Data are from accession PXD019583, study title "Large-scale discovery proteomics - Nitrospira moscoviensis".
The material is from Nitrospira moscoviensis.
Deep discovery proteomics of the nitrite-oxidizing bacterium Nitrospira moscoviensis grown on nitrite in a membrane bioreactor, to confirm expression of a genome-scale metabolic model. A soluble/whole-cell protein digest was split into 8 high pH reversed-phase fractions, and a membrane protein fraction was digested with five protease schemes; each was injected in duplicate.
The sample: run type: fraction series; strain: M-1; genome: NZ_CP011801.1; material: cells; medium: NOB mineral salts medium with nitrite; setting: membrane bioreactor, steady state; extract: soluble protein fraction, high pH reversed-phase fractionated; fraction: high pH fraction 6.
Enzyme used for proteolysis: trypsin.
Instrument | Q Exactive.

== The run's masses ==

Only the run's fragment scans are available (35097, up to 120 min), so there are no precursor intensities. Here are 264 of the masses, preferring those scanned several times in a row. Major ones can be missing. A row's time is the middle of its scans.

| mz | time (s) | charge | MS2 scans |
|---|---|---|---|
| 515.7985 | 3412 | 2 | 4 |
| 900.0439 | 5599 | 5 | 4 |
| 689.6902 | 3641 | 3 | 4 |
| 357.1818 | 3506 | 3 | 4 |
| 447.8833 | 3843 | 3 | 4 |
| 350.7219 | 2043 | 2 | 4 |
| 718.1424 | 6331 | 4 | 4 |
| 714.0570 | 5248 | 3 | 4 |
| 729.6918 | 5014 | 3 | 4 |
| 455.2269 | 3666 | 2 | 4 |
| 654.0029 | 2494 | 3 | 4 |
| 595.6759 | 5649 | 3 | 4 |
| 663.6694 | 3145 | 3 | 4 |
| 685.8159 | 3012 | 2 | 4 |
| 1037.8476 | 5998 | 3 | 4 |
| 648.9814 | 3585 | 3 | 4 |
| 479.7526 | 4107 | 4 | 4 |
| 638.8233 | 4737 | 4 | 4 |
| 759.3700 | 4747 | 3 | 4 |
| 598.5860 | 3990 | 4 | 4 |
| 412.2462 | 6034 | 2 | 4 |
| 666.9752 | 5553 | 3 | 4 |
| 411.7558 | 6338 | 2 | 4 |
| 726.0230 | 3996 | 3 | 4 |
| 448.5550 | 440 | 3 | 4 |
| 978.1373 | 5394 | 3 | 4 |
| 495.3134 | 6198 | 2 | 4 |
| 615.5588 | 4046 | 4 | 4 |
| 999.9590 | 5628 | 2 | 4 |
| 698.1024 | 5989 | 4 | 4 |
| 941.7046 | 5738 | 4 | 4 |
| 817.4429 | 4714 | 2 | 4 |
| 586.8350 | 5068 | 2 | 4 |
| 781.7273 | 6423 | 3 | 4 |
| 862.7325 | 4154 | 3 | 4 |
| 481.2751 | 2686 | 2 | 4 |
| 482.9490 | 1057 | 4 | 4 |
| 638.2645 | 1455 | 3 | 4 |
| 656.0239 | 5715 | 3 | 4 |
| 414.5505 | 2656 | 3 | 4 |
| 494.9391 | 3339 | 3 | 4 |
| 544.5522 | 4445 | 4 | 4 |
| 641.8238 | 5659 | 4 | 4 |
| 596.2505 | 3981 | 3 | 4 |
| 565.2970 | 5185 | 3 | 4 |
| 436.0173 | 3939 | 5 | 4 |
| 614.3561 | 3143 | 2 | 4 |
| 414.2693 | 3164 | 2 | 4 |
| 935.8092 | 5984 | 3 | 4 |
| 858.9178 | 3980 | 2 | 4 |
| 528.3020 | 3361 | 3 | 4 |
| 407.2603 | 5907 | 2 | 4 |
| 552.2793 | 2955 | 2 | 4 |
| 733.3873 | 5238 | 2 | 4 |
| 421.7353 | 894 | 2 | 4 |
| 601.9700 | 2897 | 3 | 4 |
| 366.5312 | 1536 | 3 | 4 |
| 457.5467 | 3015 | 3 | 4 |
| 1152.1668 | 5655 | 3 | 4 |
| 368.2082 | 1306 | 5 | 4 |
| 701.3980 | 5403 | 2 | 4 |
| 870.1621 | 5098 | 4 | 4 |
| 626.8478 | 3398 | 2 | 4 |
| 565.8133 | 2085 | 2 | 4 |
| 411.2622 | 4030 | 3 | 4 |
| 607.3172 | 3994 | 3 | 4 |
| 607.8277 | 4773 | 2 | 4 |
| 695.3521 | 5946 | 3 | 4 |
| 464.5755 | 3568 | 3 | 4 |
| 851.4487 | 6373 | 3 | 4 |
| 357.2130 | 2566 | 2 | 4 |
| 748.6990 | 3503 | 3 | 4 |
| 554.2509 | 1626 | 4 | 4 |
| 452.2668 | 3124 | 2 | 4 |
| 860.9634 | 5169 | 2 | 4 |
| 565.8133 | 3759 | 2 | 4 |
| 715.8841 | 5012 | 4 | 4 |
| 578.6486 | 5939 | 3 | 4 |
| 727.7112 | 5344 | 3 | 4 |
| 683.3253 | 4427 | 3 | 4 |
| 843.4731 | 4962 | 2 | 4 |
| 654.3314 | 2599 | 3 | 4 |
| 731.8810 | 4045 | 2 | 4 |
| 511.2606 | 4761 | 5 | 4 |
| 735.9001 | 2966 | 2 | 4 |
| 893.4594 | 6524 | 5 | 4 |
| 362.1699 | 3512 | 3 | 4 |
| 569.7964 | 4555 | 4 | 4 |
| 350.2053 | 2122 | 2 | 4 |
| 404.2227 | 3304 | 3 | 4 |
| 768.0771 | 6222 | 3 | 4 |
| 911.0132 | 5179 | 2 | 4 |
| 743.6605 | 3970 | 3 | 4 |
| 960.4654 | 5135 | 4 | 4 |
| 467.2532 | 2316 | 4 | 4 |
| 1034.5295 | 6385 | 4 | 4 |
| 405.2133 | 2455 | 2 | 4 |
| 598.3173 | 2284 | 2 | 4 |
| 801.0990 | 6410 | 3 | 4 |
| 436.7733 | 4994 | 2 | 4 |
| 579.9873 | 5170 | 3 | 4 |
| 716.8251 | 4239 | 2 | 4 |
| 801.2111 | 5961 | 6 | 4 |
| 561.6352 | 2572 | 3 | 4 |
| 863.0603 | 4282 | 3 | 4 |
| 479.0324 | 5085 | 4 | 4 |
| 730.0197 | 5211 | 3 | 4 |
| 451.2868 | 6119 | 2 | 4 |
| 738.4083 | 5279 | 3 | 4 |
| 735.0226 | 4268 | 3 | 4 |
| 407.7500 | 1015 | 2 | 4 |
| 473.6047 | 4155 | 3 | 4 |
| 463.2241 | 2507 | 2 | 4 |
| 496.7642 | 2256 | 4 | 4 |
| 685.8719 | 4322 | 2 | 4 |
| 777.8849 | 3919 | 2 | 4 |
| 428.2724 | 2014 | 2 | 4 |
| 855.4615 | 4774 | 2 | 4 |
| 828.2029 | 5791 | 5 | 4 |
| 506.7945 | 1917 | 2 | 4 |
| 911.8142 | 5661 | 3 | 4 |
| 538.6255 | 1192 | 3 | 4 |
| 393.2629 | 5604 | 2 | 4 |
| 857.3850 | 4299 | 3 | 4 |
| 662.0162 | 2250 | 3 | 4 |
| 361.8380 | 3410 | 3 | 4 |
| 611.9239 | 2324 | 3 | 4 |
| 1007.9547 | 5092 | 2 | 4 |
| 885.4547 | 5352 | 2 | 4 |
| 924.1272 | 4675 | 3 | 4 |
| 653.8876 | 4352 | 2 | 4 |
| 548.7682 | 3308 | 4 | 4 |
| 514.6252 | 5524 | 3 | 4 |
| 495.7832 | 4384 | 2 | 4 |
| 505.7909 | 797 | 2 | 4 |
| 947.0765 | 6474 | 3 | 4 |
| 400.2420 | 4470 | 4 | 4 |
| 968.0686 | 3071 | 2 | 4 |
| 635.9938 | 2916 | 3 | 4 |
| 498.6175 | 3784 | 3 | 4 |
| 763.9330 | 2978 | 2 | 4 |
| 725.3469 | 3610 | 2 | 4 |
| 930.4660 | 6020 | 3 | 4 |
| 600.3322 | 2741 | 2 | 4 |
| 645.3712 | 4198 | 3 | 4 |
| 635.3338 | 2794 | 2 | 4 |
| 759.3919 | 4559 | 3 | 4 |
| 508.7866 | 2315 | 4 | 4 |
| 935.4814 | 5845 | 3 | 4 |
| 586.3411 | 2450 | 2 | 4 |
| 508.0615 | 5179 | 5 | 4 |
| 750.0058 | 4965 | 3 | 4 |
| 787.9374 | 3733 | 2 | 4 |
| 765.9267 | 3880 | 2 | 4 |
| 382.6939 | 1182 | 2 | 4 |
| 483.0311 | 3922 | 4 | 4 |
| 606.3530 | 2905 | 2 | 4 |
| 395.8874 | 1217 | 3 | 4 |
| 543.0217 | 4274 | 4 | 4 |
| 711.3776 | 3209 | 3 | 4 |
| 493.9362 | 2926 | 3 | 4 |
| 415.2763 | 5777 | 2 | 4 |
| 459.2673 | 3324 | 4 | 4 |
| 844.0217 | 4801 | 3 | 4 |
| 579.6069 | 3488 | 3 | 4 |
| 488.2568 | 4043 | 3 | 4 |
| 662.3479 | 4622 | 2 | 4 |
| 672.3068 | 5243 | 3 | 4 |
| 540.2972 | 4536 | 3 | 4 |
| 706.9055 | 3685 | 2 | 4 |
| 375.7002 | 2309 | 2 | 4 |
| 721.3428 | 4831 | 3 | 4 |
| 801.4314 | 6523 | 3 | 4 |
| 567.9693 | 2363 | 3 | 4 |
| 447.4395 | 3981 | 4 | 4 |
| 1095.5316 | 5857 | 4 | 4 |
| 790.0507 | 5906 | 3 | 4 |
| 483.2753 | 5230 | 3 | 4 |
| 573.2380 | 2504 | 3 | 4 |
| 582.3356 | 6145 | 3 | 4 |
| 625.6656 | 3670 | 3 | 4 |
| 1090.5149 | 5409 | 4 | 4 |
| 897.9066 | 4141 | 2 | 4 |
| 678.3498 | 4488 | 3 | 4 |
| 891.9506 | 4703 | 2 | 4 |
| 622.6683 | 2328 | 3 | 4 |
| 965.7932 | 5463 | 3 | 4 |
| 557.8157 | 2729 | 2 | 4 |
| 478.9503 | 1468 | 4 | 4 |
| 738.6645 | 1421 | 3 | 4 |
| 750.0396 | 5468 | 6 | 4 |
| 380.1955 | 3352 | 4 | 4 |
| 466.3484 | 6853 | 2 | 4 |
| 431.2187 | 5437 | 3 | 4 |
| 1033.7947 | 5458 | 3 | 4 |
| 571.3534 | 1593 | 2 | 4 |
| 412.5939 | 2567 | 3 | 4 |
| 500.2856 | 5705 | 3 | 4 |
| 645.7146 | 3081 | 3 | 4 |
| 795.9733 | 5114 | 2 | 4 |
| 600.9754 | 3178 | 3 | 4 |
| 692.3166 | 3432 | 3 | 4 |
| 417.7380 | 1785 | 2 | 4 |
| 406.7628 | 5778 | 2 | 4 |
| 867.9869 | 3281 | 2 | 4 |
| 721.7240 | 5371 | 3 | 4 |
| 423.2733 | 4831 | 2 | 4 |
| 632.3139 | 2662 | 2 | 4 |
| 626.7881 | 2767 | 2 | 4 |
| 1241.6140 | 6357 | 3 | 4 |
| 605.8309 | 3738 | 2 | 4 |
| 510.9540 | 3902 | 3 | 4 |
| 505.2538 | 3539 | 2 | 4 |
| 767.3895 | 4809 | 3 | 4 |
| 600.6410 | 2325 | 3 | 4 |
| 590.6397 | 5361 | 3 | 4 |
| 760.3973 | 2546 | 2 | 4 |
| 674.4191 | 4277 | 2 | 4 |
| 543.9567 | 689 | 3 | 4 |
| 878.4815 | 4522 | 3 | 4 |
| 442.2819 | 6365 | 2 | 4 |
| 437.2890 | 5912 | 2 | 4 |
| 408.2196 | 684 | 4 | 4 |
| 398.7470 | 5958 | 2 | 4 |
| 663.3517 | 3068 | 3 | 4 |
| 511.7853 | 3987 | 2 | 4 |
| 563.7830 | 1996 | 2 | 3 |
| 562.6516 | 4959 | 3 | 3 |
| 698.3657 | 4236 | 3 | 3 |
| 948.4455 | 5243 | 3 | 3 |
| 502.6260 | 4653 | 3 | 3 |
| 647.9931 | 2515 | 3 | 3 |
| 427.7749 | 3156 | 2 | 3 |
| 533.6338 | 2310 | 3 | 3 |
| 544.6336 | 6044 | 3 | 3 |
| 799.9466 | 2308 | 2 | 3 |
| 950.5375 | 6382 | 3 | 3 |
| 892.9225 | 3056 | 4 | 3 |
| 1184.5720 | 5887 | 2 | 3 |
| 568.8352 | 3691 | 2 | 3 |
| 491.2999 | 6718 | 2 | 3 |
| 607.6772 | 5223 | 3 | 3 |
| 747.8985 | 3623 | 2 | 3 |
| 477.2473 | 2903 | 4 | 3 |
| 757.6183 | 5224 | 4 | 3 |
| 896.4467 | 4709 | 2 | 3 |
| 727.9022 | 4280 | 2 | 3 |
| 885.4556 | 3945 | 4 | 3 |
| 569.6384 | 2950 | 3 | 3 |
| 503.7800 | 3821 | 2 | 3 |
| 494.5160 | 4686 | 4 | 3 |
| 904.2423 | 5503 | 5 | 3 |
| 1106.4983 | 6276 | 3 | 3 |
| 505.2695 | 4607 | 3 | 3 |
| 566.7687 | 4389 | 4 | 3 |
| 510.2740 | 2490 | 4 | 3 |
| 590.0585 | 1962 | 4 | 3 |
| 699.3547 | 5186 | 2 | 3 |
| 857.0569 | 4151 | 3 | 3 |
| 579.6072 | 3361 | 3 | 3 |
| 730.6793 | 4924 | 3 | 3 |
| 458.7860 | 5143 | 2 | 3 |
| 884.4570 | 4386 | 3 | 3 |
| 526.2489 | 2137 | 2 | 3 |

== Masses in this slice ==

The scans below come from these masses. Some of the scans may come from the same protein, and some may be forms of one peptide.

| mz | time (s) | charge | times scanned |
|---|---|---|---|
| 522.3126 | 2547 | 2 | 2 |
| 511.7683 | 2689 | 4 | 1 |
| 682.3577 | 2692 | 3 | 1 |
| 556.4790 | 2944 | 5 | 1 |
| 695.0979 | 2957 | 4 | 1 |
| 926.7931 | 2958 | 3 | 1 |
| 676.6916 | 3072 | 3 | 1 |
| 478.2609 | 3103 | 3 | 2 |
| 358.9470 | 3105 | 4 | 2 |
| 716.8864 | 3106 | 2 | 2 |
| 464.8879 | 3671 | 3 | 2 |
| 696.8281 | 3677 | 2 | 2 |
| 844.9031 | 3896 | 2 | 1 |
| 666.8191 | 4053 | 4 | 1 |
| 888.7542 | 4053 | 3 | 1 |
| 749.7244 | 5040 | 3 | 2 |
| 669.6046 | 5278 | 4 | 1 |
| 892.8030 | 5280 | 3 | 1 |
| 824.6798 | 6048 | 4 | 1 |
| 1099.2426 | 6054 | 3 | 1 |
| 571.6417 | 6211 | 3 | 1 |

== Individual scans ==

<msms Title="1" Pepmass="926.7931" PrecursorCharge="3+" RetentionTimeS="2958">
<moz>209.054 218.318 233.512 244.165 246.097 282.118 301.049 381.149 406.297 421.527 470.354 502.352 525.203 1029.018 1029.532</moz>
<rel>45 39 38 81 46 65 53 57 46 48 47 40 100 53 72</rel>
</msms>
Proposed sequence: GSHAGDPVPLYDNLGSLHHSITAGHPK with an M+1 precursor - 0.55
Protein: Tetratricopeptide repeat protein (NITMOv2_0020, A0A0K2G6J2), if the peptide is right
Ions assigned: b6 = 525.203 | y2 = 244.165 | b3 = 282.118 | int(HAGD) = 381.149 | y19++ = 1029.018

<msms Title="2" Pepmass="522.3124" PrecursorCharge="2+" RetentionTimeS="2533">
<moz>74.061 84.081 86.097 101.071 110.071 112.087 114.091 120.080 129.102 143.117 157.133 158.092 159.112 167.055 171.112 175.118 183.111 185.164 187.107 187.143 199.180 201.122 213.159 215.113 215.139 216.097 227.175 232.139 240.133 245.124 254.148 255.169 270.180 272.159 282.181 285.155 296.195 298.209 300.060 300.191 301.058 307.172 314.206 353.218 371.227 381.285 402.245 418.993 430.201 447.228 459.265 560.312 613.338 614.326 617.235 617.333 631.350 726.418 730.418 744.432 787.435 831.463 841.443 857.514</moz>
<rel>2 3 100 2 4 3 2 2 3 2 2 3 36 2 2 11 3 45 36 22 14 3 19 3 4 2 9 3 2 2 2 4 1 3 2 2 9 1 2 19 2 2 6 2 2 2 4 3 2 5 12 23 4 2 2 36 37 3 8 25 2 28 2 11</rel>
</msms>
Proposed sequence: SVILATGGIGR - 0.99
Protein: Succinate dehydrogenase/fumarate reductase, flavoprotein subunit (sdhA or nadB, A0A0K2G833)
Ions assigned: imm(L/I) = 86.097 | int(VI-CO) = 185.164 | y7 = 631.350 | a2 = 159.112 | b2 = 187.107 | y8 = 744.432 | y6 = 560.312 | b3 = 300.191 | int(VI) = 213.159 | int(IL-CO) = 199.180 | y5 = 459.265 | y9 = 857.514 | y1 = 175.118 | int(IL) = 227.175 | y4 = 402.245 | y7-H2O = 613.338 | y8-H2O = 726.418 | y1-NH3 = 158.092 | y2 = 232.139 | imm(R-NH3) = 112.087 | y2-NH3 = 215.113 | int(GI-CO) = 143.117 | y7-H2O++ = 307.172 | int(GI) = 171.112 | b3-H2O = 282.181 | int(GGIG) = 285.155 | int(TGG) = 216.097 | y7-NH3 = 614.326 | imm(T) = 74.061 | int(ILA) = 298.209

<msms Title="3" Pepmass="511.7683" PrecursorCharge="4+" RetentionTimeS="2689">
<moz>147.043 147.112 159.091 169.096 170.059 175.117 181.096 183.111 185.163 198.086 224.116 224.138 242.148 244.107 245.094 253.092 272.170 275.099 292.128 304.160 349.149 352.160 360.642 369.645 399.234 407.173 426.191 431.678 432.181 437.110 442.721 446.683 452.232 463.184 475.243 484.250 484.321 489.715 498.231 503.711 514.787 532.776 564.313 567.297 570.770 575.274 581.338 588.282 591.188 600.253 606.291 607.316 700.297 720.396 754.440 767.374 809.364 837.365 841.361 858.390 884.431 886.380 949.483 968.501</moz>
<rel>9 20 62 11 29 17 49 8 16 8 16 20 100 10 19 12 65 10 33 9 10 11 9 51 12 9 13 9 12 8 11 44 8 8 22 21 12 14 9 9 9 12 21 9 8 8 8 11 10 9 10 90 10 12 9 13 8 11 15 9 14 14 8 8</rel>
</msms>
Proposed sequence: KHGNSSGVISPM[Oxidation]ILPAYTR - 0.90
Protein: Succinate dehydrogenase/fumarate reductase, flavoprotein subunit (sdhA or nadB, A0A0K2G833)
Ions assigned: y5 = 607.316 | b10-H2O++ = 475.243 | b10++ = 484.250 | y1 = 175.117 | b8 = 767.374 | y6 = 720.396 | b11++ = 532.776 | b12++ = 606.291 | y5++ = 304.160 | b10-H2O = 949.483

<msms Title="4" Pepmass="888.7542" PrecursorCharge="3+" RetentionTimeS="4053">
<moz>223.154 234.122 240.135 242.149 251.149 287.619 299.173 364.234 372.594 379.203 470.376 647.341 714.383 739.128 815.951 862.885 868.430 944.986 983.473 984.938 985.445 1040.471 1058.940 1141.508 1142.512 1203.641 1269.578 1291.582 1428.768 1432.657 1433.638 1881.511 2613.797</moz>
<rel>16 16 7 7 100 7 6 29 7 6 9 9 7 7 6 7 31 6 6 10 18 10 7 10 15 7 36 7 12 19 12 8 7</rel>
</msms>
Proposed sequence: LHIQGFPTSNHYGATGDGLC[Carbamidomethyl]LSYR - 0.90
Protein: Succinate dehydrogenase/fumarate reductase, flavoprotein subunit (sdhA or nadB, A0A0K2G833)
Ions assigned: b2 = 251.149 | y12 = 1269.578 | y7 = 868.430 | b3 = 364.234 | y13 = 1432.657 | y18++ iso1 = 985.445 | a2 = 223.154 | y21-NH3++ = 1142.512 | y10 = 1141.508 | y18++ = 984.938 | y9 = 1040.471 | int(IQ) = 242.149 | y8 = 983.473

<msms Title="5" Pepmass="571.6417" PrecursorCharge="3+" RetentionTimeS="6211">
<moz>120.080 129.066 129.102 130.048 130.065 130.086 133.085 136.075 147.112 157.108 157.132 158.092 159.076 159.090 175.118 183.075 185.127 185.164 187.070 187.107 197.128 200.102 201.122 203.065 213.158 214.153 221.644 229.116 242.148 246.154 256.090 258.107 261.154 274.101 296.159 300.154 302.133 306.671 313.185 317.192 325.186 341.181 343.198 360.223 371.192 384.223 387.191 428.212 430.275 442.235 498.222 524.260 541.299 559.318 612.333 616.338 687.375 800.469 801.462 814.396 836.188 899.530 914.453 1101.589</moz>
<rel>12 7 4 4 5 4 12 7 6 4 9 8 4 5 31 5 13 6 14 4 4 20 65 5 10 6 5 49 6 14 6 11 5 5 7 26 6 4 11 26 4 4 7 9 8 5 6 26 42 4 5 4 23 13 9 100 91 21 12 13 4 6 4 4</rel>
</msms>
Proposed sequence: DLAQIASDVLAGEIAAR - 0.99
Protein: Tetratricopeptide repeat protein (NITMOv2_0020, A0A0K2G6J2)
Ions assigned: y6 = 616.338 | y7 = 687.375 | a2 = 201.122 | b2 = 229.116 | y4 = 430.275 | y1 = 175.118 | b3 = 300.154 | y3 = 317.192 | b4 = 428.212 | b5 = 541.299 | int(AQ) = 200.102 | y2 = 246.154 | int(GE) = 187.070 | int(LA) = 185.127 | y5 = 559.318 | b8 = 814.396 | int(AGE) = 258.107 | int(LAQ) = 313.185 | int(VL) = 213.158 | b6 = 612.333 | int(LA-CO) = 157.132 | y1-NH3 = 158.092 | int(LAGE) = 371.192 | int(AG) = 129.066 | int(SDV) = 302.133 | int(VL-CO) = 185.164 | int(QI) = 242.148 | int(QI-CO) = 214.153 | y9 = 899.530 | int(ASD-H2O) = 256.090 | int(ASD) = 274.101 | int(AQIA) = 384.223 | int(SD) = 203.065 | y1-H2O = 157.108 | int(AS) = 159.076 | y11 = 1101.589

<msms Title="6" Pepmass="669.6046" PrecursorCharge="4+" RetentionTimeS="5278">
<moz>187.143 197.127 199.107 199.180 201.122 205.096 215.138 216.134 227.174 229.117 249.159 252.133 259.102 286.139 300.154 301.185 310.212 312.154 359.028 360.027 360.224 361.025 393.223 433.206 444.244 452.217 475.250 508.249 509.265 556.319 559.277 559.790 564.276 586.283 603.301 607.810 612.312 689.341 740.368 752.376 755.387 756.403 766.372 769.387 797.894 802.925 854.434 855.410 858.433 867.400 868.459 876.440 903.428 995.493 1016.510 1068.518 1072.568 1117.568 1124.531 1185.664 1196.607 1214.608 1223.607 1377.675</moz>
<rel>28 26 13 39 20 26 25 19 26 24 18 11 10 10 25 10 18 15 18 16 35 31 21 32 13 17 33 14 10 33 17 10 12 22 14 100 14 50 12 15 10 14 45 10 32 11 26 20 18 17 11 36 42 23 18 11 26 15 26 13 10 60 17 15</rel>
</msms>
Proposed sequence: FGIDISKDPVLIYPTLHYQN[Deamidated]GGVK - 0.98
Protein: Succinate dehydrogenase/fumarate reductase, flavoprotein subunit (sdhA or nadB, A0A0K2G833)
Ions assigned: y11++ = 607.810 | y11 = 1214.608 | y12++ = 689.341 | y7 = 766.372 | y8 = 903.428 | int(LI-CO) = 199.180 | b8 = 876.440 | y4 = 360.224 | y5 = 475.250 | b4 = 433.206 | int(TL-CO) = 187.143 | b10 = 1072.568 | int(PV) = 197.127 | b2 = 205.096 | int(LI) = 227.174 | int(TL) = 215.138 | int(ID) = 229.117 | y6-NH3 = 586.283 | int(IS) = 201.122 | int(SK) = 216.134 | y9 = 1016.510 | b8-H2O = 858.433 | int(PVL) = 310.212 | y8++ = 452.217 | y10++ = 559.277 | y10 = 1117.568 | y12 = 1377.675 | int(DPV) = 312.154 | int(PTLHY) = 612.312 | y6 = 603.301 | int(DISK) = 444.244 | int(PT) = 199.107 | b11 = 1185.664 | int(PTLHYQ) = 740.368 | int(GID) = 286.139 | y11-H2O = 1196.607

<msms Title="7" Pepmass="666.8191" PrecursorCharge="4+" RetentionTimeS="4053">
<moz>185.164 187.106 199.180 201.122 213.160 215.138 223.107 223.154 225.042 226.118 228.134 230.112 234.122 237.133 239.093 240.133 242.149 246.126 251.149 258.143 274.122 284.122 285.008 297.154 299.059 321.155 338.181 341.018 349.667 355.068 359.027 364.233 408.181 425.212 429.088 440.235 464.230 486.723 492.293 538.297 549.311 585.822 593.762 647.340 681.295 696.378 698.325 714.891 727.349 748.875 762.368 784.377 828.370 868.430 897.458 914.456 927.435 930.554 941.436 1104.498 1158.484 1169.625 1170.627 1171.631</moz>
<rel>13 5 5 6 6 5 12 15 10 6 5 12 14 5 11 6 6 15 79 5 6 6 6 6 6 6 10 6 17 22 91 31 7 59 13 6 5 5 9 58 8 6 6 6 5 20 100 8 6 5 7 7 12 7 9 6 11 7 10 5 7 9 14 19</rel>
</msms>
The same neutral mass as scan 4, in a different charge state and at about the same time. Recurring here: that scan's b2, b3 and y7.
Proposed sequence: LHIQGFPTSNHYGATGDGLC[Carbamidomethyl]LSYR - 0.99
Protein: Succinate dehydrogenase/fumarate reductase, flavoprotein subunit (sdhA or nadB, A0A0K2G833)
Ions assigned: y5 = 698.325 | b2 = 251.149 | y3 = 425.212 | y4 = 538.297 | b3 = 364.233 | b6 = 696.378 | y5++ = 349.667 | a2 = 223.154 | int(LC[Carbamidomethyl]-CO) = 246.126 | int(GAT) = 230.112 | b18++ = 927.435 | y2 = 338.181 | b4 = 492.293 | b5 = 549.311 | y3-NH3 = 408.181 | b14++ = 762.368 | y7 = 868.430 | y2-NH3 = 321.155 | int(LS) = 201.122 | int(LC[Carbamidomethyl]) = 274.122 | int(IQ) = 242.149 | y5-NH3 = 681.295
Probable co-eluting peptide: KWWPADLYLEGSDQHR/3 at m/z 667.66, with y3 = 440.235 | b6 = 784.377 | b7 = 897.458 | y8 = 941.436 | y9 = 1104.498

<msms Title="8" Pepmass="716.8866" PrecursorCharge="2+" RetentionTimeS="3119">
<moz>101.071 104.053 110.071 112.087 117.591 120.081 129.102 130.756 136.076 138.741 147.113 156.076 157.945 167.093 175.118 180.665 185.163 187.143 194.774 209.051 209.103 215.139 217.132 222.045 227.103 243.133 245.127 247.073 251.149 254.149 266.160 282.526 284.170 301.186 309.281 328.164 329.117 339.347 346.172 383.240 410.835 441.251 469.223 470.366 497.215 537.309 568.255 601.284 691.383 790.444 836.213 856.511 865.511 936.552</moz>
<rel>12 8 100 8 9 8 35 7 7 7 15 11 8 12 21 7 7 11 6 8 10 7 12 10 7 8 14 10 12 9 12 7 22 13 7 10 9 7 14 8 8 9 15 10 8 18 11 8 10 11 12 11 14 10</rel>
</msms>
Proposed sequence: MDIHALQQIVHK - 0.99
Protein: Succinate dehydrogenase/fumarate reductase, flavoprotein subunit (sdhA or nadB, A0A0K2G833)
Ions assigned: imm(H) = 110.071 | y1-H2O = 129.102 | y2 = 284.170 | y9++ = 537.309 | b8++ = 469.223 | y1 = 147.113 | y7 = 865.511 | imm(Q) = 101.071 | y2-H2O = 266.160 | b5 = 568.255 | b2 = 247.073 | y8 = 936.552 | b4 = 497.215 | imm(M) = 104.053 | y3 = 383.240

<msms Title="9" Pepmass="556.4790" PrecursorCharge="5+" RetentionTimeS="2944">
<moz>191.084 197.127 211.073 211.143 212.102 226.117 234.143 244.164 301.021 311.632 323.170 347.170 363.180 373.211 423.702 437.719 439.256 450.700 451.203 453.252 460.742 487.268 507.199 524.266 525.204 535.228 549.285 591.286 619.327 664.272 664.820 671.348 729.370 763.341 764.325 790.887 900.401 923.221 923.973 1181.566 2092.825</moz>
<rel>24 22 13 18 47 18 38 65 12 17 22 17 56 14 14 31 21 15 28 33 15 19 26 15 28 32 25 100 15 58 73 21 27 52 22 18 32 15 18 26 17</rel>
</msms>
Proposed sequence: GSHAGDPVPLYDNLGSLHHSITAGHPK with an M+1 precursor - 0.60
Protein: Tetratricopeptide repeat protein (NITMOv2_0020, A0A0K2G6J2), if the peptide is right
Ions assigned: y2 = 244.164 | b6 = 525.204 | b6-H2O = 507.199 | y13++ = 671.348 | y17++ = 923.973 | b7++ = 311.632

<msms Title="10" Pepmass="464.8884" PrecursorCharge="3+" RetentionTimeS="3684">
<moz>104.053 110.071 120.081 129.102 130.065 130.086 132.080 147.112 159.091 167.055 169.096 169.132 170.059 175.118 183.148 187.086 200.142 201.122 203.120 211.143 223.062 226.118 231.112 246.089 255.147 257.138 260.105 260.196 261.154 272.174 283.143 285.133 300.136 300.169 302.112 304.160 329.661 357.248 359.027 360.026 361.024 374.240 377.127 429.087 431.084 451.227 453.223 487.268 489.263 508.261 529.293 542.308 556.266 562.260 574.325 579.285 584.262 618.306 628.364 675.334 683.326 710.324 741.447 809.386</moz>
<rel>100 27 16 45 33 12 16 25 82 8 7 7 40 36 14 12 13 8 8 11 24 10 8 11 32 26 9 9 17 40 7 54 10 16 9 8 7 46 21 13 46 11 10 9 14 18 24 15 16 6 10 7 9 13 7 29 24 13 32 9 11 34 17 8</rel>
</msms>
Proposed sequence: HFPAMVMQFER - 0.99
Protein: Succinate dehydrogenase/fumarate reductase, flavoprotein subunit (sdhA or nadB, A0A0K2G833)
Ions assigned: imm(M) = 104.053 | b2 = 285.133 | y1 = 175.118 | y5 = 710.324 | y4 = 579.285 | imm(H) = 110.071 | a2 = 257.138 | b4 = 453.223 | b5 = 584.262 | y3 = 451.227 | imm(F) = 120.081 | y4-NH3 = 562.260 | b6 = 683.326 | int(PAM) = 300.136 | y3++ = 226.118 | a5 = 556.266 | y2 = 304.160 | y6 = 809.386

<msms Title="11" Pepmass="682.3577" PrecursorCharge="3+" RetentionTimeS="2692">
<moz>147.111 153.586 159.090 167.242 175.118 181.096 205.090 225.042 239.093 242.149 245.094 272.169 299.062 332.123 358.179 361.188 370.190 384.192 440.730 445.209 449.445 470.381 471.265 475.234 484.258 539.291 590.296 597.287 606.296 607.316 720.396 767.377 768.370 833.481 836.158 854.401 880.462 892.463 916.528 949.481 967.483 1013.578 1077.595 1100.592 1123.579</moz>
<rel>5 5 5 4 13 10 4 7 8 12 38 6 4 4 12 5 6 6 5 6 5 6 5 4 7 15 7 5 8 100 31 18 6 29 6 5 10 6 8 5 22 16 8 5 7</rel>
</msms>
Proposed sequence: KHGNSSGVISPM[Oxidation]ILPAYTR with an M+1 precursor - 0.90
Protein: Succinate dehydrogenase/fumarate reductase, flavoprotein subunit (sdhA or nadB, A0A0K2G833)
Ions assigned: y5 = 607.316 | int(PM[Oxidation]) = 245.094 | y6 = 720.396 | y7 = 833.481 | b10 = 967.483 | b8 = 767.377 | y9-CH4SO = 1013.578 | y9++ = 539.291 | y1 = 175.118 | int(PM[Oxidation]I) = 358.179 | b9 = 880.462 | y9 = 1077.595 | b12++ = 606.296 | y5-NH3 = 590.296 | b10++ = 484.258 | b8++ = 384.192 | int(ISPM[Oxidation]) = 445.209 | b12-H2O++ = 597.287 | b10-H2O = 949.481 | int(PM[Oxidation]IL) = 471.265 | b9++ = 440.730 | int(SPM[Oxidation]) = 332.123

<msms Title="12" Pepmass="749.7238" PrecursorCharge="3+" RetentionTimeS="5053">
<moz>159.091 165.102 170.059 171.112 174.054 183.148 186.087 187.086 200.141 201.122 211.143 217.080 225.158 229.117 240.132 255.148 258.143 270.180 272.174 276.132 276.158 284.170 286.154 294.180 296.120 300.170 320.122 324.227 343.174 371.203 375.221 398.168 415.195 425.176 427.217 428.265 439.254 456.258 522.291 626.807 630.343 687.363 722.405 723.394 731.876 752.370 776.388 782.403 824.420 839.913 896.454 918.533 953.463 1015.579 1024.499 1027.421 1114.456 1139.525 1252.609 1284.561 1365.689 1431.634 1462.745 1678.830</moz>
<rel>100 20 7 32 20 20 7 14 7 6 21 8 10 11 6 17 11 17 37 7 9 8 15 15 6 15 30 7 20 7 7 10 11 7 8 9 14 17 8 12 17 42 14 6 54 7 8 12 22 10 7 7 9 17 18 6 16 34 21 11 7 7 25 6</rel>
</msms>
Proposed sequence: IGVWLDTPLLDAEHGPGTVEK - 0.99
Protein: Succinate dehydrogenase/fumarate reductase, flavoprotein subunit (sdhA or nadB, A0A0K2G833)
Ions assigned: imm(W) = 159.091 | y14++ = 731.876 | y7 = 687.363 | int(WL-CO) = 272.174 | y11 = 1139.525 | b2 = 171.112 | y14 = 1462.745 | y8 = 824.420 | y12 = 1252.609 | int(PL) = 211.143 | int(GVW) = 343.174 | int(PL-CO) = 183.148 | y10 = 1024.499 | y6 = 630.343 | b4 = 456.258 | b3 = 270.180 | int(VW) = 286.154 | int(WL) = 300.170 | int(PLLD) = 439.254 | y12++ = 626.807 | y15++ = 782.403 | int(WLD) = 415.195 | int(LD) = 229.117 | y2-H2O = 258.143 | y16++ = 839.913 | y9 = 953.463 | a4 = 428.265 | int(LDTP) = 427.217 | int(DT) = 217.080 | y13 = 1365.689 | y17++ = 896.454 | y3 = 375.221 | int(PLL) = 324.227 | int(TV) = 201.122 | y16 = 1678.830
Probable co-eluting peptide: FQGANAEVFGISC[Carbamidomethyl]DSFFSHK/3 at m/z 750.01, with b2 = 276.132 | y2 = 284.170 | y3 = 371.203 | y6 = 752.370 | y8 = 1027.421 | y9 = 1114.456 | y11 = 1284.561 | y12 = 1431.634

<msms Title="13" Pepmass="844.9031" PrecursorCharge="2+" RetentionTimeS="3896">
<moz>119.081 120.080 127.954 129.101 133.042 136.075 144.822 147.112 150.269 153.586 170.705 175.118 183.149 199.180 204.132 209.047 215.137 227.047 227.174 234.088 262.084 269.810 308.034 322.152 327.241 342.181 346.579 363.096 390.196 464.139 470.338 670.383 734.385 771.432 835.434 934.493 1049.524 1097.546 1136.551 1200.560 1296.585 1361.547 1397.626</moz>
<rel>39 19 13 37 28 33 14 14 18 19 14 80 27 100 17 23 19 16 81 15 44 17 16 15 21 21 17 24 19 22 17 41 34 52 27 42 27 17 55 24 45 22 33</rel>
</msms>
Proposed sequence: LLTC[Carbamidomethyl]SDYTGLEIM[Oxidation]R with an M+1 precursor - 0.80
Protein: Succinate dehydrogenase/fumarate reductase, flavoprotein subunit (sdhA or nadB, A0A0K2G833), if the peptide is right
Ions assigned: a2 = 199.180 | b2 = 227.174 | y1 = 175.118 | y10-CH4SO = 1136.551 | y7-CH4SO = 771.432 | y11-CH4SO = 1296.585 | y8-CH4SO = 934.493 | y6-CH4SO = 670.383 | y6 = 734.385 | y12-CH4SO = 1397.626 | imm(Y) = 136.075 | imm(C(cam)) = 133.042 | y9-CH4SO = 1049.524 | y7 = 835.434 | int(C[Carbamidomethyl]SD) = 363.096 | y10 = 1200.560 | y2 = 322.152

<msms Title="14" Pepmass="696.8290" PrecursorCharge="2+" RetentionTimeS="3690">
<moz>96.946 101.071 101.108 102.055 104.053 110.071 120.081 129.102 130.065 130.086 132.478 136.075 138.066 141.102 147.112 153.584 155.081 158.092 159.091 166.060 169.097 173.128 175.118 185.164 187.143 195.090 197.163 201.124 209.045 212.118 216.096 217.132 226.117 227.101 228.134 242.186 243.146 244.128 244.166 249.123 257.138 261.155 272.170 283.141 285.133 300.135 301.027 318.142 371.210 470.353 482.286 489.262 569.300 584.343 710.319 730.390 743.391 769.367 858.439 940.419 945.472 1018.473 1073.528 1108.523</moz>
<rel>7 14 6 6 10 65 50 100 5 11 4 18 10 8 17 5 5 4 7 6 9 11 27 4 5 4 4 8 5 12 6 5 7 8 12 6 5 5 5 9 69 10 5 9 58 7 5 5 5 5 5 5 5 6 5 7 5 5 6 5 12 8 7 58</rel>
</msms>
Same neutral mass as scan 10, at another charge and at about the same time. The peaks in common include that scan's b2, y1 and y5.
Proposed sequence: HFPAMVMQFER - 0.90
Protein: Succinate dehydrogenase/fumarate reductase, flavoprotein subunit (sdhA or nadB, A0A0K2G833)
Ions assigned: a2 = 257.138 | imm(H) = 110.071 | y9 = 1108.523 | b2 = 285.133 | imm(F) = 120.081 | y1 = 175.118 | imm(Q) = 101.071 | imm(M) = 104.053 | int(PA) = 169.097 | int(PA-CO) = 141.102 | int(PAM) = 300.135 | imm(E) = 102.055 | y5 = 710.319 | y1-NH3 = 158.092

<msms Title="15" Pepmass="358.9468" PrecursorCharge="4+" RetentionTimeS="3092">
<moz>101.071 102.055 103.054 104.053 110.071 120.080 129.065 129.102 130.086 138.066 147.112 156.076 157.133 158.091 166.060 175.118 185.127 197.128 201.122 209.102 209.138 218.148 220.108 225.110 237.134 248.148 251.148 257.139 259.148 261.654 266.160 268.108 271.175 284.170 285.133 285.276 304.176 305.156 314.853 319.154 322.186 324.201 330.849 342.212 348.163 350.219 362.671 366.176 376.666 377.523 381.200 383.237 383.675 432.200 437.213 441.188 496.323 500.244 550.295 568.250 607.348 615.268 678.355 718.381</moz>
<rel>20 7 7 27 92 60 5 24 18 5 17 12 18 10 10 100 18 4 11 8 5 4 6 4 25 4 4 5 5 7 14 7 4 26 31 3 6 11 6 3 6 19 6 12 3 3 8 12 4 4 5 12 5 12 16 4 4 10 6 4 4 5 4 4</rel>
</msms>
The same neutral mass as scan 8, in a different charge state and at about the same time. The peaks in common include that scan's b5, y1, y2 and y3.
Proposed sequence: MDIHALQQIVHK - 0.90
Protein: Succinate dehydrogenase/fumarate reductase, flavoprotein subunit (sdhA or nadB, A0A0K2G833)
Ions assigned: imm(H) = 110.071 | imm(M) = 104.053 | y2 = 284.170 | y1-H2O = 129.102 | imm(Q) = 101.071 | y1-NH3 = 130.086 | y1 = 147.112 | int(DIHA) = 437.213 | y2-H2O = 266.160 | y3 = 383.237 | int(DIH) = 366.176 | int(IHA) = 322.186 | y5-NH3++ = 304.176 | y4 = 496.323 | y5-NH3 = 607.348 | b5 = 568.250 | int(IVH) = 350.219

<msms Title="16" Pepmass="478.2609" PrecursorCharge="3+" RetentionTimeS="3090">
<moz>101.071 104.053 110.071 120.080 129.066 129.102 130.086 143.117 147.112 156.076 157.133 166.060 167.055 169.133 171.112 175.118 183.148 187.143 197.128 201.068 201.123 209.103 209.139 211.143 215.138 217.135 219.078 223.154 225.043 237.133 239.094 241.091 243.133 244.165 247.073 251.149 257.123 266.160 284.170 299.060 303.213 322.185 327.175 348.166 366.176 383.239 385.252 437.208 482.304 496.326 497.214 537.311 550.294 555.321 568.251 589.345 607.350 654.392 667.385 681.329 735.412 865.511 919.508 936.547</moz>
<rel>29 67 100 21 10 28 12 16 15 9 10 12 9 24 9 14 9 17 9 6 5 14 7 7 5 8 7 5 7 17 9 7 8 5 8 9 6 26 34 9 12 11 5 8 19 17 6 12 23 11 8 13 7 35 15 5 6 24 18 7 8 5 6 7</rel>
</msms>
The same neutral mass as scan 8, at another charge and at about the same time. The peaks in common include that scan's b4, b5, y1, y2, y3, y7, y8 and y9++.
Proposed sequence: MDIHALQQIVHK - 0.99
Protein: Succinate dehydrogenase/fumarate reductase, flavoprotein subunit (sdhA or nadB, A0A0K2G833)
Ions assigned: imm(H) = 110.071 | imm(M) = 104.053 | y2 = 284.170 | imm(Q) = 101.071 | y1-H2O = 129.102 | y2-H2O = 266.160 | int(DIH) = 366.176 | y3 = 383.239 | y1 = 147.112 | b5 = 568.251 | y9++ = 537.311 | int(DIHA) = 437.208 | y1-NH3 = 130.086 | int(IHA) = 322.185 | y4 = 496.326 | b4 = 497.214 | y6-NH3 = 735.412 | b2 = 247.073 | y8 = 936.547 | b6 = 681.329 | a2 = 219.078 | y5-NH3 = 607.350 | y7 = 865.511

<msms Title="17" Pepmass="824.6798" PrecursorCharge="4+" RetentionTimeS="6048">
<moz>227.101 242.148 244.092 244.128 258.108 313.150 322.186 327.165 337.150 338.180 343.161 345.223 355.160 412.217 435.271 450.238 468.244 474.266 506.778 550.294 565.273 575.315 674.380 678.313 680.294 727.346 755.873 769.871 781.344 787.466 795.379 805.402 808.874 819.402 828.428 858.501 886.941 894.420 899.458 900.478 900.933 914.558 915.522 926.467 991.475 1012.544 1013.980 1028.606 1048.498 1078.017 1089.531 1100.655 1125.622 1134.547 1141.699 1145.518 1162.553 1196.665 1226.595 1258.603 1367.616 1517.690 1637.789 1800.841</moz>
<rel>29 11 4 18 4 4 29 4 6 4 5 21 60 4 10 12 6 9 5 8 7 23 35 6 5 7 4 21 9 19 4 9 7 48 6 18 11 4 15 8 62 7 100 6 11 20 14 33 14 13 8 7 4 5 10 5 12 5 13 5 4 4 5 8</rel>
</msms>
Proposed sequence: LAHIDTFQYHPSGAVYPEQLIGALVTEGIR - 0.99
Protein: Succinate dehydrogenase/fumarate reductase, flavoprotein subunit (sdhA or nadB, A0A0K2G833)
Ions assigned: y9 = 915.522 | b16++ = 900.933 | int(PEQ) = 355.160 | b15++ = 819.402 | y6 = 674.380 | y10 = 1028.606 | int(PE) = 227.101 | b3 = 322.186 | y5 = 575.315 | b14++ = 769.871 | y3 = 345.223 | y7 = 787.466 | y8 = 858.501 | b18++ = 1013.980 | b19++ = 1078.017 | b10 = 1226.595 | int(QL) = 242.148 | y11 = 1141.699 | b4 = 435.271 | y4 = 474.266 | b5 = 550.294 | b16 = 1800.841 | b9 = 1089.531 | int(PEQL) = 468.244 | int(PEQ-H2O) = 337.150 | b8 = 926.467 | b15 = 1637.789 | b20++ = 1134.547 | int(EQ) = 258.108 | int(PSGAV) = 412.217 | int(PSGA) = 313.150

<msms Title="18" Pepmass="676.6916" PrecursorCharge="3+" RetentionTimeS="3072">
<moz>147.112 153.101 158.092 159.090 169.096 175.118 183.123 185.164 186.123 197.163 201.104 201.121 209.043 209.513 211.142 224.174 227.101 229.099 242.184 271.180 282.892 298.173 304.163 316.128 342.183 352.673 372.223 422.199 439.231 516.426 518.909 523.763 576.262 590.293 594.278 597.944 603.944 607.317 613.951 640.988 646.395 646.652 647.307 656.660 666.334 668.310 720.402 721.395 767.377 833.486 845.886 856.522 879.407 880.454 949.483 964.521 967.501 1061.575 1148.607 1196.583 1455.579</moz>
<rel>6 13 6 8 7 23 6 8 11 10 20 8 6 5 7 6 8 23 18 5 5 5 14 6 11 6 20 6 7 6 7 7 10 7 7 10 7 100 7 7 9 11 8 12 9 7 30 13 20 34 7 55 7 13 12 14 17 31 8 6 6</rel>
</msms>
Compared with scan 3, the neutral mass is about 15.99 Da lighter. Recurring here: scan 3's b8, y1, y5, y5++ and y6.
Proposed sequence: KHGNSSGVISPMILPAYTR - 0.99
Protein: Succinate dehydrogenase/fumarate reductase, flavoprotein subunit (sdhA or nadB, A0A0K2G833)
Ions assigned: y5 = 607.317 | y7 = 833.486 | y9 = 1061.575 | y6 = 720.402 | int(PM) = 229.099 | y1 = 175.118 | b8 = 767.377 | int(PM-CO) = 201.104 | b10 = 967.501 | y8 = 964.521 | y5++ = 304.163 | b9 = 880.454 | b10-H2O = 949.483 | int(PMI) = 342.183 | y10 = 1148.607 | int(IS) = 201.121 | b11-H2O++ = 523.763 | int(PA) = 169.096 | y5-NH3 = 590.293 | int(LP) = 211.142 | y3 = 439.231 | b7 = 668.310 | y3-NH3 = 422.199 | y1-NH3 = 158.092 | int(ISP) = 298.173

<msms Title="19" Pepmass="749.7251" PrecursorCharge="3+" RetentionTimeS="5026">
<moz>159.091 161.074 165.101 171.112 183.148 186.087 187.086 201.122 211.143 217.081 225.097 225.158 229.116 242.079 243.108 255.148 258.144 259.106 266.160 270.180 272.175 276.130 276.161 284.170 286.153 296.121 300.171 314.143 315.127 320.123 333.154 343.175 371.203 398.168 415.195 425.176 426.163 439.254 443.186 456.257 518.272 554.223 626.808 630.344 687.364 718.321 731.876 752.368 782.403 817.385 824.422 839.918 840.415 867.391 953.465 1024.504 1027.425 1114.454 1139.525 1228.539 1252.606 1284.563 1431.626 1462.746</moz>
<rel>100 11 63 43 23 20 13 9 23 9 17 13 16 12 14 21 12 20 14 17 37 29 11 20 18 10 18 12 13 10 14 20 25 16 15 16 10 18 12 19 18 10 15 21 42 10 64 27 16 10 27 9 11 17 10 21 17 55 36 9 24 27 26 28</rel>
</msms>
The same precursor as scan 12 and at about the same time. Recurring here: that scan's y10, y11, y12, y12++, y14, y14++, y15++ and y16++.
Proposed sequence: IGVWLDTPLLDAEHGPGTVEK - 0.99
Protein: Succinate dehydrogenase/fumarate reductase, flavoprotein subunit (sdhA or nadB, A0A0K2G833)
Ions assigned: imm(W) = 159.091 | y14++ = 731.876 | b2 = 171.112 | y7 = 687.364 | y11 = 1139.525 | y14 = 1462.746 | y8 = 824.422 | y12 = 1252.606 | y10 = 1024.504 | y6 = 630.344 | int(GVW) = 343.175 | b4 = 456.257 | int(PLLD) = 439.254 | b3 = 270.180 | y15++ = 782.403 | y12++ = 626.808 | int(WLD) = 415.195 | y2-H2O = 258.144 | y16++ iso1 = 840.415 | y9 = 953.465 | y16++ = 839.918
Probable co-eluting peptide: FQGANAEVFGISC[Carbamidomethyl]DSFFSHK/3 at m/z 750.01, with y2 = 284.170 | b3 = 333.154 | y3 = 371.203 | y4 = 518.272 | y6 = 752.368 | b8 = 817.385 | y7 = 867.391 | y8 = 1027.425 | y9 = 1114.454 | y11 = 1284.563 | y12 = 1431.626

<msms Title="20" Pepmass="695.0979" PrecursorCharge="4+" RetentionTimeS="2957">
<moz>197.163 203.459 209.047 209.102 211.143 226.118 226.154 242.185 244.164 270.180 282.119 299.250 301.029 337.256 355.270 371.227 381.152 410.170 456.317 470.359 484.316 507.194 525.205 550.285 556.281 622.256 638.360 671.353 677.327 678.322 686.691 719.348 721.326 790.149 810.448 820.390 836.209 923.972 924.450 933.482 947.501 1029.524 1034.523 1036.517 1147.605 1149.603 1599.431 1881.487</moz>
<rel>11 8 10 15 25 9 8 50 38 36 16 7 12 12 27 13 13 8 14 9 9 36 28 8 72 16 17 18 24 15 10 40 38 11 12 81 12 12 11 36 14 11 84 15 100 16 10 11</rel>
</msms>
Proposed sequence: GSHAGDPVPLYDNLGSLHHSITAGHPK - 0.90
Protein: Tetratricopeptide repeat protein (NITMOv2_0020, A0A0K2G6J2)
Ions assigned: y2 = 244.164 | b8 = 721.326 | b6-H2O = 507.194 | b6 = 525.205 | y13++ = 671.353 | b3 = 282.119 | b7 = 622.256 | y9 = 947.501 | int(LGSL) = 371.227 | int(HAGD) = 381.152 | y8 = 810.448 | y17++ = 923.972 | y2-H2O = 226.154

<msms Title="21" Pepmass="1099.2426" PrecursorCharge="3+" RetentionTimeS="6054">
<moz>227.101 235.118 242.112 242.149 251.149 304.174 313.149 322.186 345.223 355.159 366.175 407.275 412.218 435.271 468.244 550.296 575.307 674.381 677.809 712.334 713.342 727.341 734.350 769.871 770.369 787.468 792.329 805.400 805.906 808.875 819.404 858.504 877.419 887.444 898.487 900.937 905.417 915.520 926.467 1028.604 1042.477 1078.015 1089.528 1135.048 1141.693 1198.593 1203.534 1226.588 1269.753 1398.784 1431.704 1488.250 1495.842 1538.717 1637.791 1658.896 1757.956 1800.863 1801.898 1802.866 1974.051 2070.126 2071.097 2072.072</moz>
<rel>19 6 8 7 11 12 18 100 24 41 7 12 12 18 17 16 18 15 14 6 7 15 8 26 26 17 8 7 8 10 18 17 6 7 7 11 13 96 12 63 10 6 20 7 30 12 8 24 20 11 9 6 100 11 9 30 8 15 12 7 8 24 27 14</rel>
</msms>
Same neutral mass as scan 17, at another charge and at about the same time. Recurring here: scan 17's y3, y5, y6, y7, y8, y9, y10 and y11.
Proposed sequence: LAHIDTFQYHPSGAVYPEQLIGALVTEGIR - 0.99
Protein: Succinate dehydrogenase/fumarate reductase, flavoprotein subunit (sdhA or nadB, A0A0K2G833)
Ions assigned: b3 = 322.186 | y14 = 1495.842 | y9 = 915.520 | y10 = 1028.604 | int(PEQ) = 355.159 | y11 = 1141.693 | y15 = 1658.896 | b14++ iso1 = 770.369 | b14++ = 769.871 | b10 = 1226.588 | y3 = 345.223 | y20 = 2070.126 | b9 = 1089.528 | y12 = 1269.753 | int(PE) = 227.101 | y5 = 575.307 | b4 = 435.271 | b15++ = 819.404 | int(PSGA) = 313.149 | int(PEQL) = 468.244 | y8 = 858.504 | y7 = 787.468 | b5 = 550.296 | y6 = 674.381 | b16 = 1800.863 | b3-H2O = 304.174 | a4 = 407.275 | b8 = 926.467 | a10 = 1198.593 | int(PSGAV) = 412.218 | y13 = 1398.784 | int(HI) = 251.149 | b16++ = 900.937 | b14 = 1538.717 | b15 = 1637.791 | b13++ = 734.350 | y16 = 1757.956 | int(PSG) = 242.112 | y9-NH3 = 898.487 | int(QL) = 242.149 | int(HID) = 366.175 | int(HP) = 235.118 | b19++ = 1078.015

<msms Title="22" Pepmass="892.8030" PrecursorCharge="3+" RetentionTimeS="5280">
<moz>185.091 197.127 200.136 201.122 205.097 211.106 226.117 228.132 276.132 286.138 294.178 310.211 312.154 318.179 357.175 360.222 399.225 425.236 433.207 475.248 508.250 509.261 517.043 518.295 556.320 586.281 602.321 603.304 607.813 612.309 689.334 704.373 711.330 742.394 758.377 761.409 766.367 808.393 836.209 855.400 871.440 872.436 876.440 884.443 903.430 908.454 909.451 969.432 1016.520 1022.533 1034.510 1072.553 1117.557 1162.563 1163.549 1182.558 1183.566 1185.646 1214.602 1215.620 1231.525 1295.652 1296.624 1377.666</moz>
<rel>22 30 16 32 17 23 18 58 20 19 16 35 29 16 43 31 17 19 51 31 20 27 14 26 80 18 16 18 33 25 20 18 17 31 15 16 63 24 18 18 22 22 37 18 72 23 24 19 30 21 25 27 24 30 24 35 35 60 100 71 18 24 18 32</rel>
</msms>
Proposed sequence: FGIDISKDPVLIYPTLHYQN[Deamidated]GGVK with an M+1 precursor - 0.70
Protein: Succinate dehydrogenase/fumarate reductase, flavoprotein subunit (sdhA or nadB, A0A0K2G833), if the peptide is right
Ions assigned: y11 = 1214.602 | y8 = 903.430 | b22++ = 1215.620 | y7 = 766.367 | b11 = 1185.646 | b4 = 433.207 | b8 = 876.440 | int(PVL) = 310.211 | y11++ = 607.813 | y12 = 1377.666 | int(IS) = 201.122 | y4 = 360.222 | y5 = 475.248 | int(PV) = 197.127 | y9 = 1016.520 | int(DPV) = 312.154 | b10 = 1072.553 | int(PTLHY) = 612.309 | y10 = 1117.557 | y12++ = 689.334 | int(DPVL) = 425.236 | int(GID) = 286.138 | y6-NH3 = 586.281 | y6 = 603.304 | int(GIDI) = 399.225 | b2 = 205.097 | b3 = 318.179 | b7 = 761.409

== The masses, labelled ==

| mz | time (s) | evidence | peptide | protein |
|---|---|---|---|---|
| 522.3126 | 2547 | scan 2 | SVILATGGIGR | sdhA or nadB |
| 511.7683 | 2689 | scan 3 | KHGNSSGVISPM[Oxidation]ILPAYTR | sdhA or nadB |
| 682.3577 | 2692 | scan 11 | KHGNSSGVISPM[Oxidation]ILPAYTR with an M+1 precursor | sdhA or nadB |
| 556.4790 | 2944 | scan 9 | GSHAGDPVPLYDNLGSLHHSITAGHPK with an M+1 precursor (uncertain) | Tetratricopeptide repeat protein (A0A0K2G6J2), if the peptide is right |
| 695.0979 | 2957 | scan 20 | GSHAGDPVPLYDNLGSLHHSITAGHPK | Tetratricopeptide repeat protein (A0A0K2G6J2) |
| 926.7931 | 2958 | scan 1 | GSHAGDPVPLYDNLGSLHHSITAGHPK with an M+1 precursor (uncertain) | Tetratricopeptide repeat protein (A0A0K2G6J2), if the peptide is right |
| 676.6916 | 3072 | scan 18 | KHGNSSGVISPMILPAYTR | sdhA or nadB |
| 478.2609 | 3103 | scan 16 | MDIHALQQIVHK | sdhA or nadB |
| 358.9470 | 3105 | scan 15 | MDIHALQQIVHK | sdhA or nadB |
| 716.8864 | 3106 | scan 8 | MDIHALQQIVHK | sdhA or nadB |
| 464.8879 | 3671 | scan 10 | HFPAMVMQFER | sdhA or nadB |
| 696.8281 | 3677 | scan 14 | HFPAMVMQFER | sdhA or nadB |
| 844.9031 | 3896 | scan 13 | LLTC[Carbamidomethyl]SDYTGLEIM[Oxidation]R with an M+1 precursor (uncertain) | sdhA or nadB, if the peptide is right |
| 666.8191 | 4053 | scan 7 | LHIQGFPTSNHYGATGDGLC[Carbamidomethyl]LSYR | sdhA or nadB |
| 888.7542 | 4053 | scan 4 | LHIQGFPTSNHYGATGDGLC[Carbamidomethyl]LSYR | sdhA or nadB |
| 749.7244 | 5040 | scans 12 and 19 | IGVWLDTPLLDAEHGPGTVEK | sdhA or nadB |
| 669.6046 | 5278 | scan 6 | FGIDISKDPVLIYPTLHYQN[Deamidated]GGVK | sdhA or nadB |
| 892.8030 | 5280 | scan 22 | FGIDISKDPVLIYPTLHYQN[Deamidated]GGVK with an M+1 precursor (uncertain) | sdhA or nadB, if the peptide is right |
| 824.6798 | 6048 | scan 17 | LAHIDTFQYHPSGAVYPEQLIGALVTEGIR | sdhA or nadB |
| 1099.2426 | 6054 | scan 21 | LAHIDTFQYHPSGAVYPEQLIGALVTEGIR | sdhA or nadB |
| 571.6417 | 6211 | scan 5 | DLAQIASDVLAGEIAAR | Tetratricopeptide repeat protein (A0A0K2G6J2) |

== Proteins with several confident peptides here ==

- Scans 2, 3, 4, 6, 7, 8, 10, 11, 12, 14, 15, 16, 17, 18, 19 and 21: 8 peptides of Succinate dehydrogenase/fumarate reductase, flavoprotein subunit (sdhA or nadB, A0A0K2G833). These scans cover residues 1-12, 265-299, 304-333, 378-433 and 506-524 of its 527 residues. Scans 13 and 22 may belong here too.
- Scans 5 and 20: 2 peptides of Tetratricopeptide repeat protein (NITMOv2_0020, A0A0K2G6J2). These scans cover residues 37-63 and 435-451 of its 558 residues. Scans 1 and 9 may belong here too.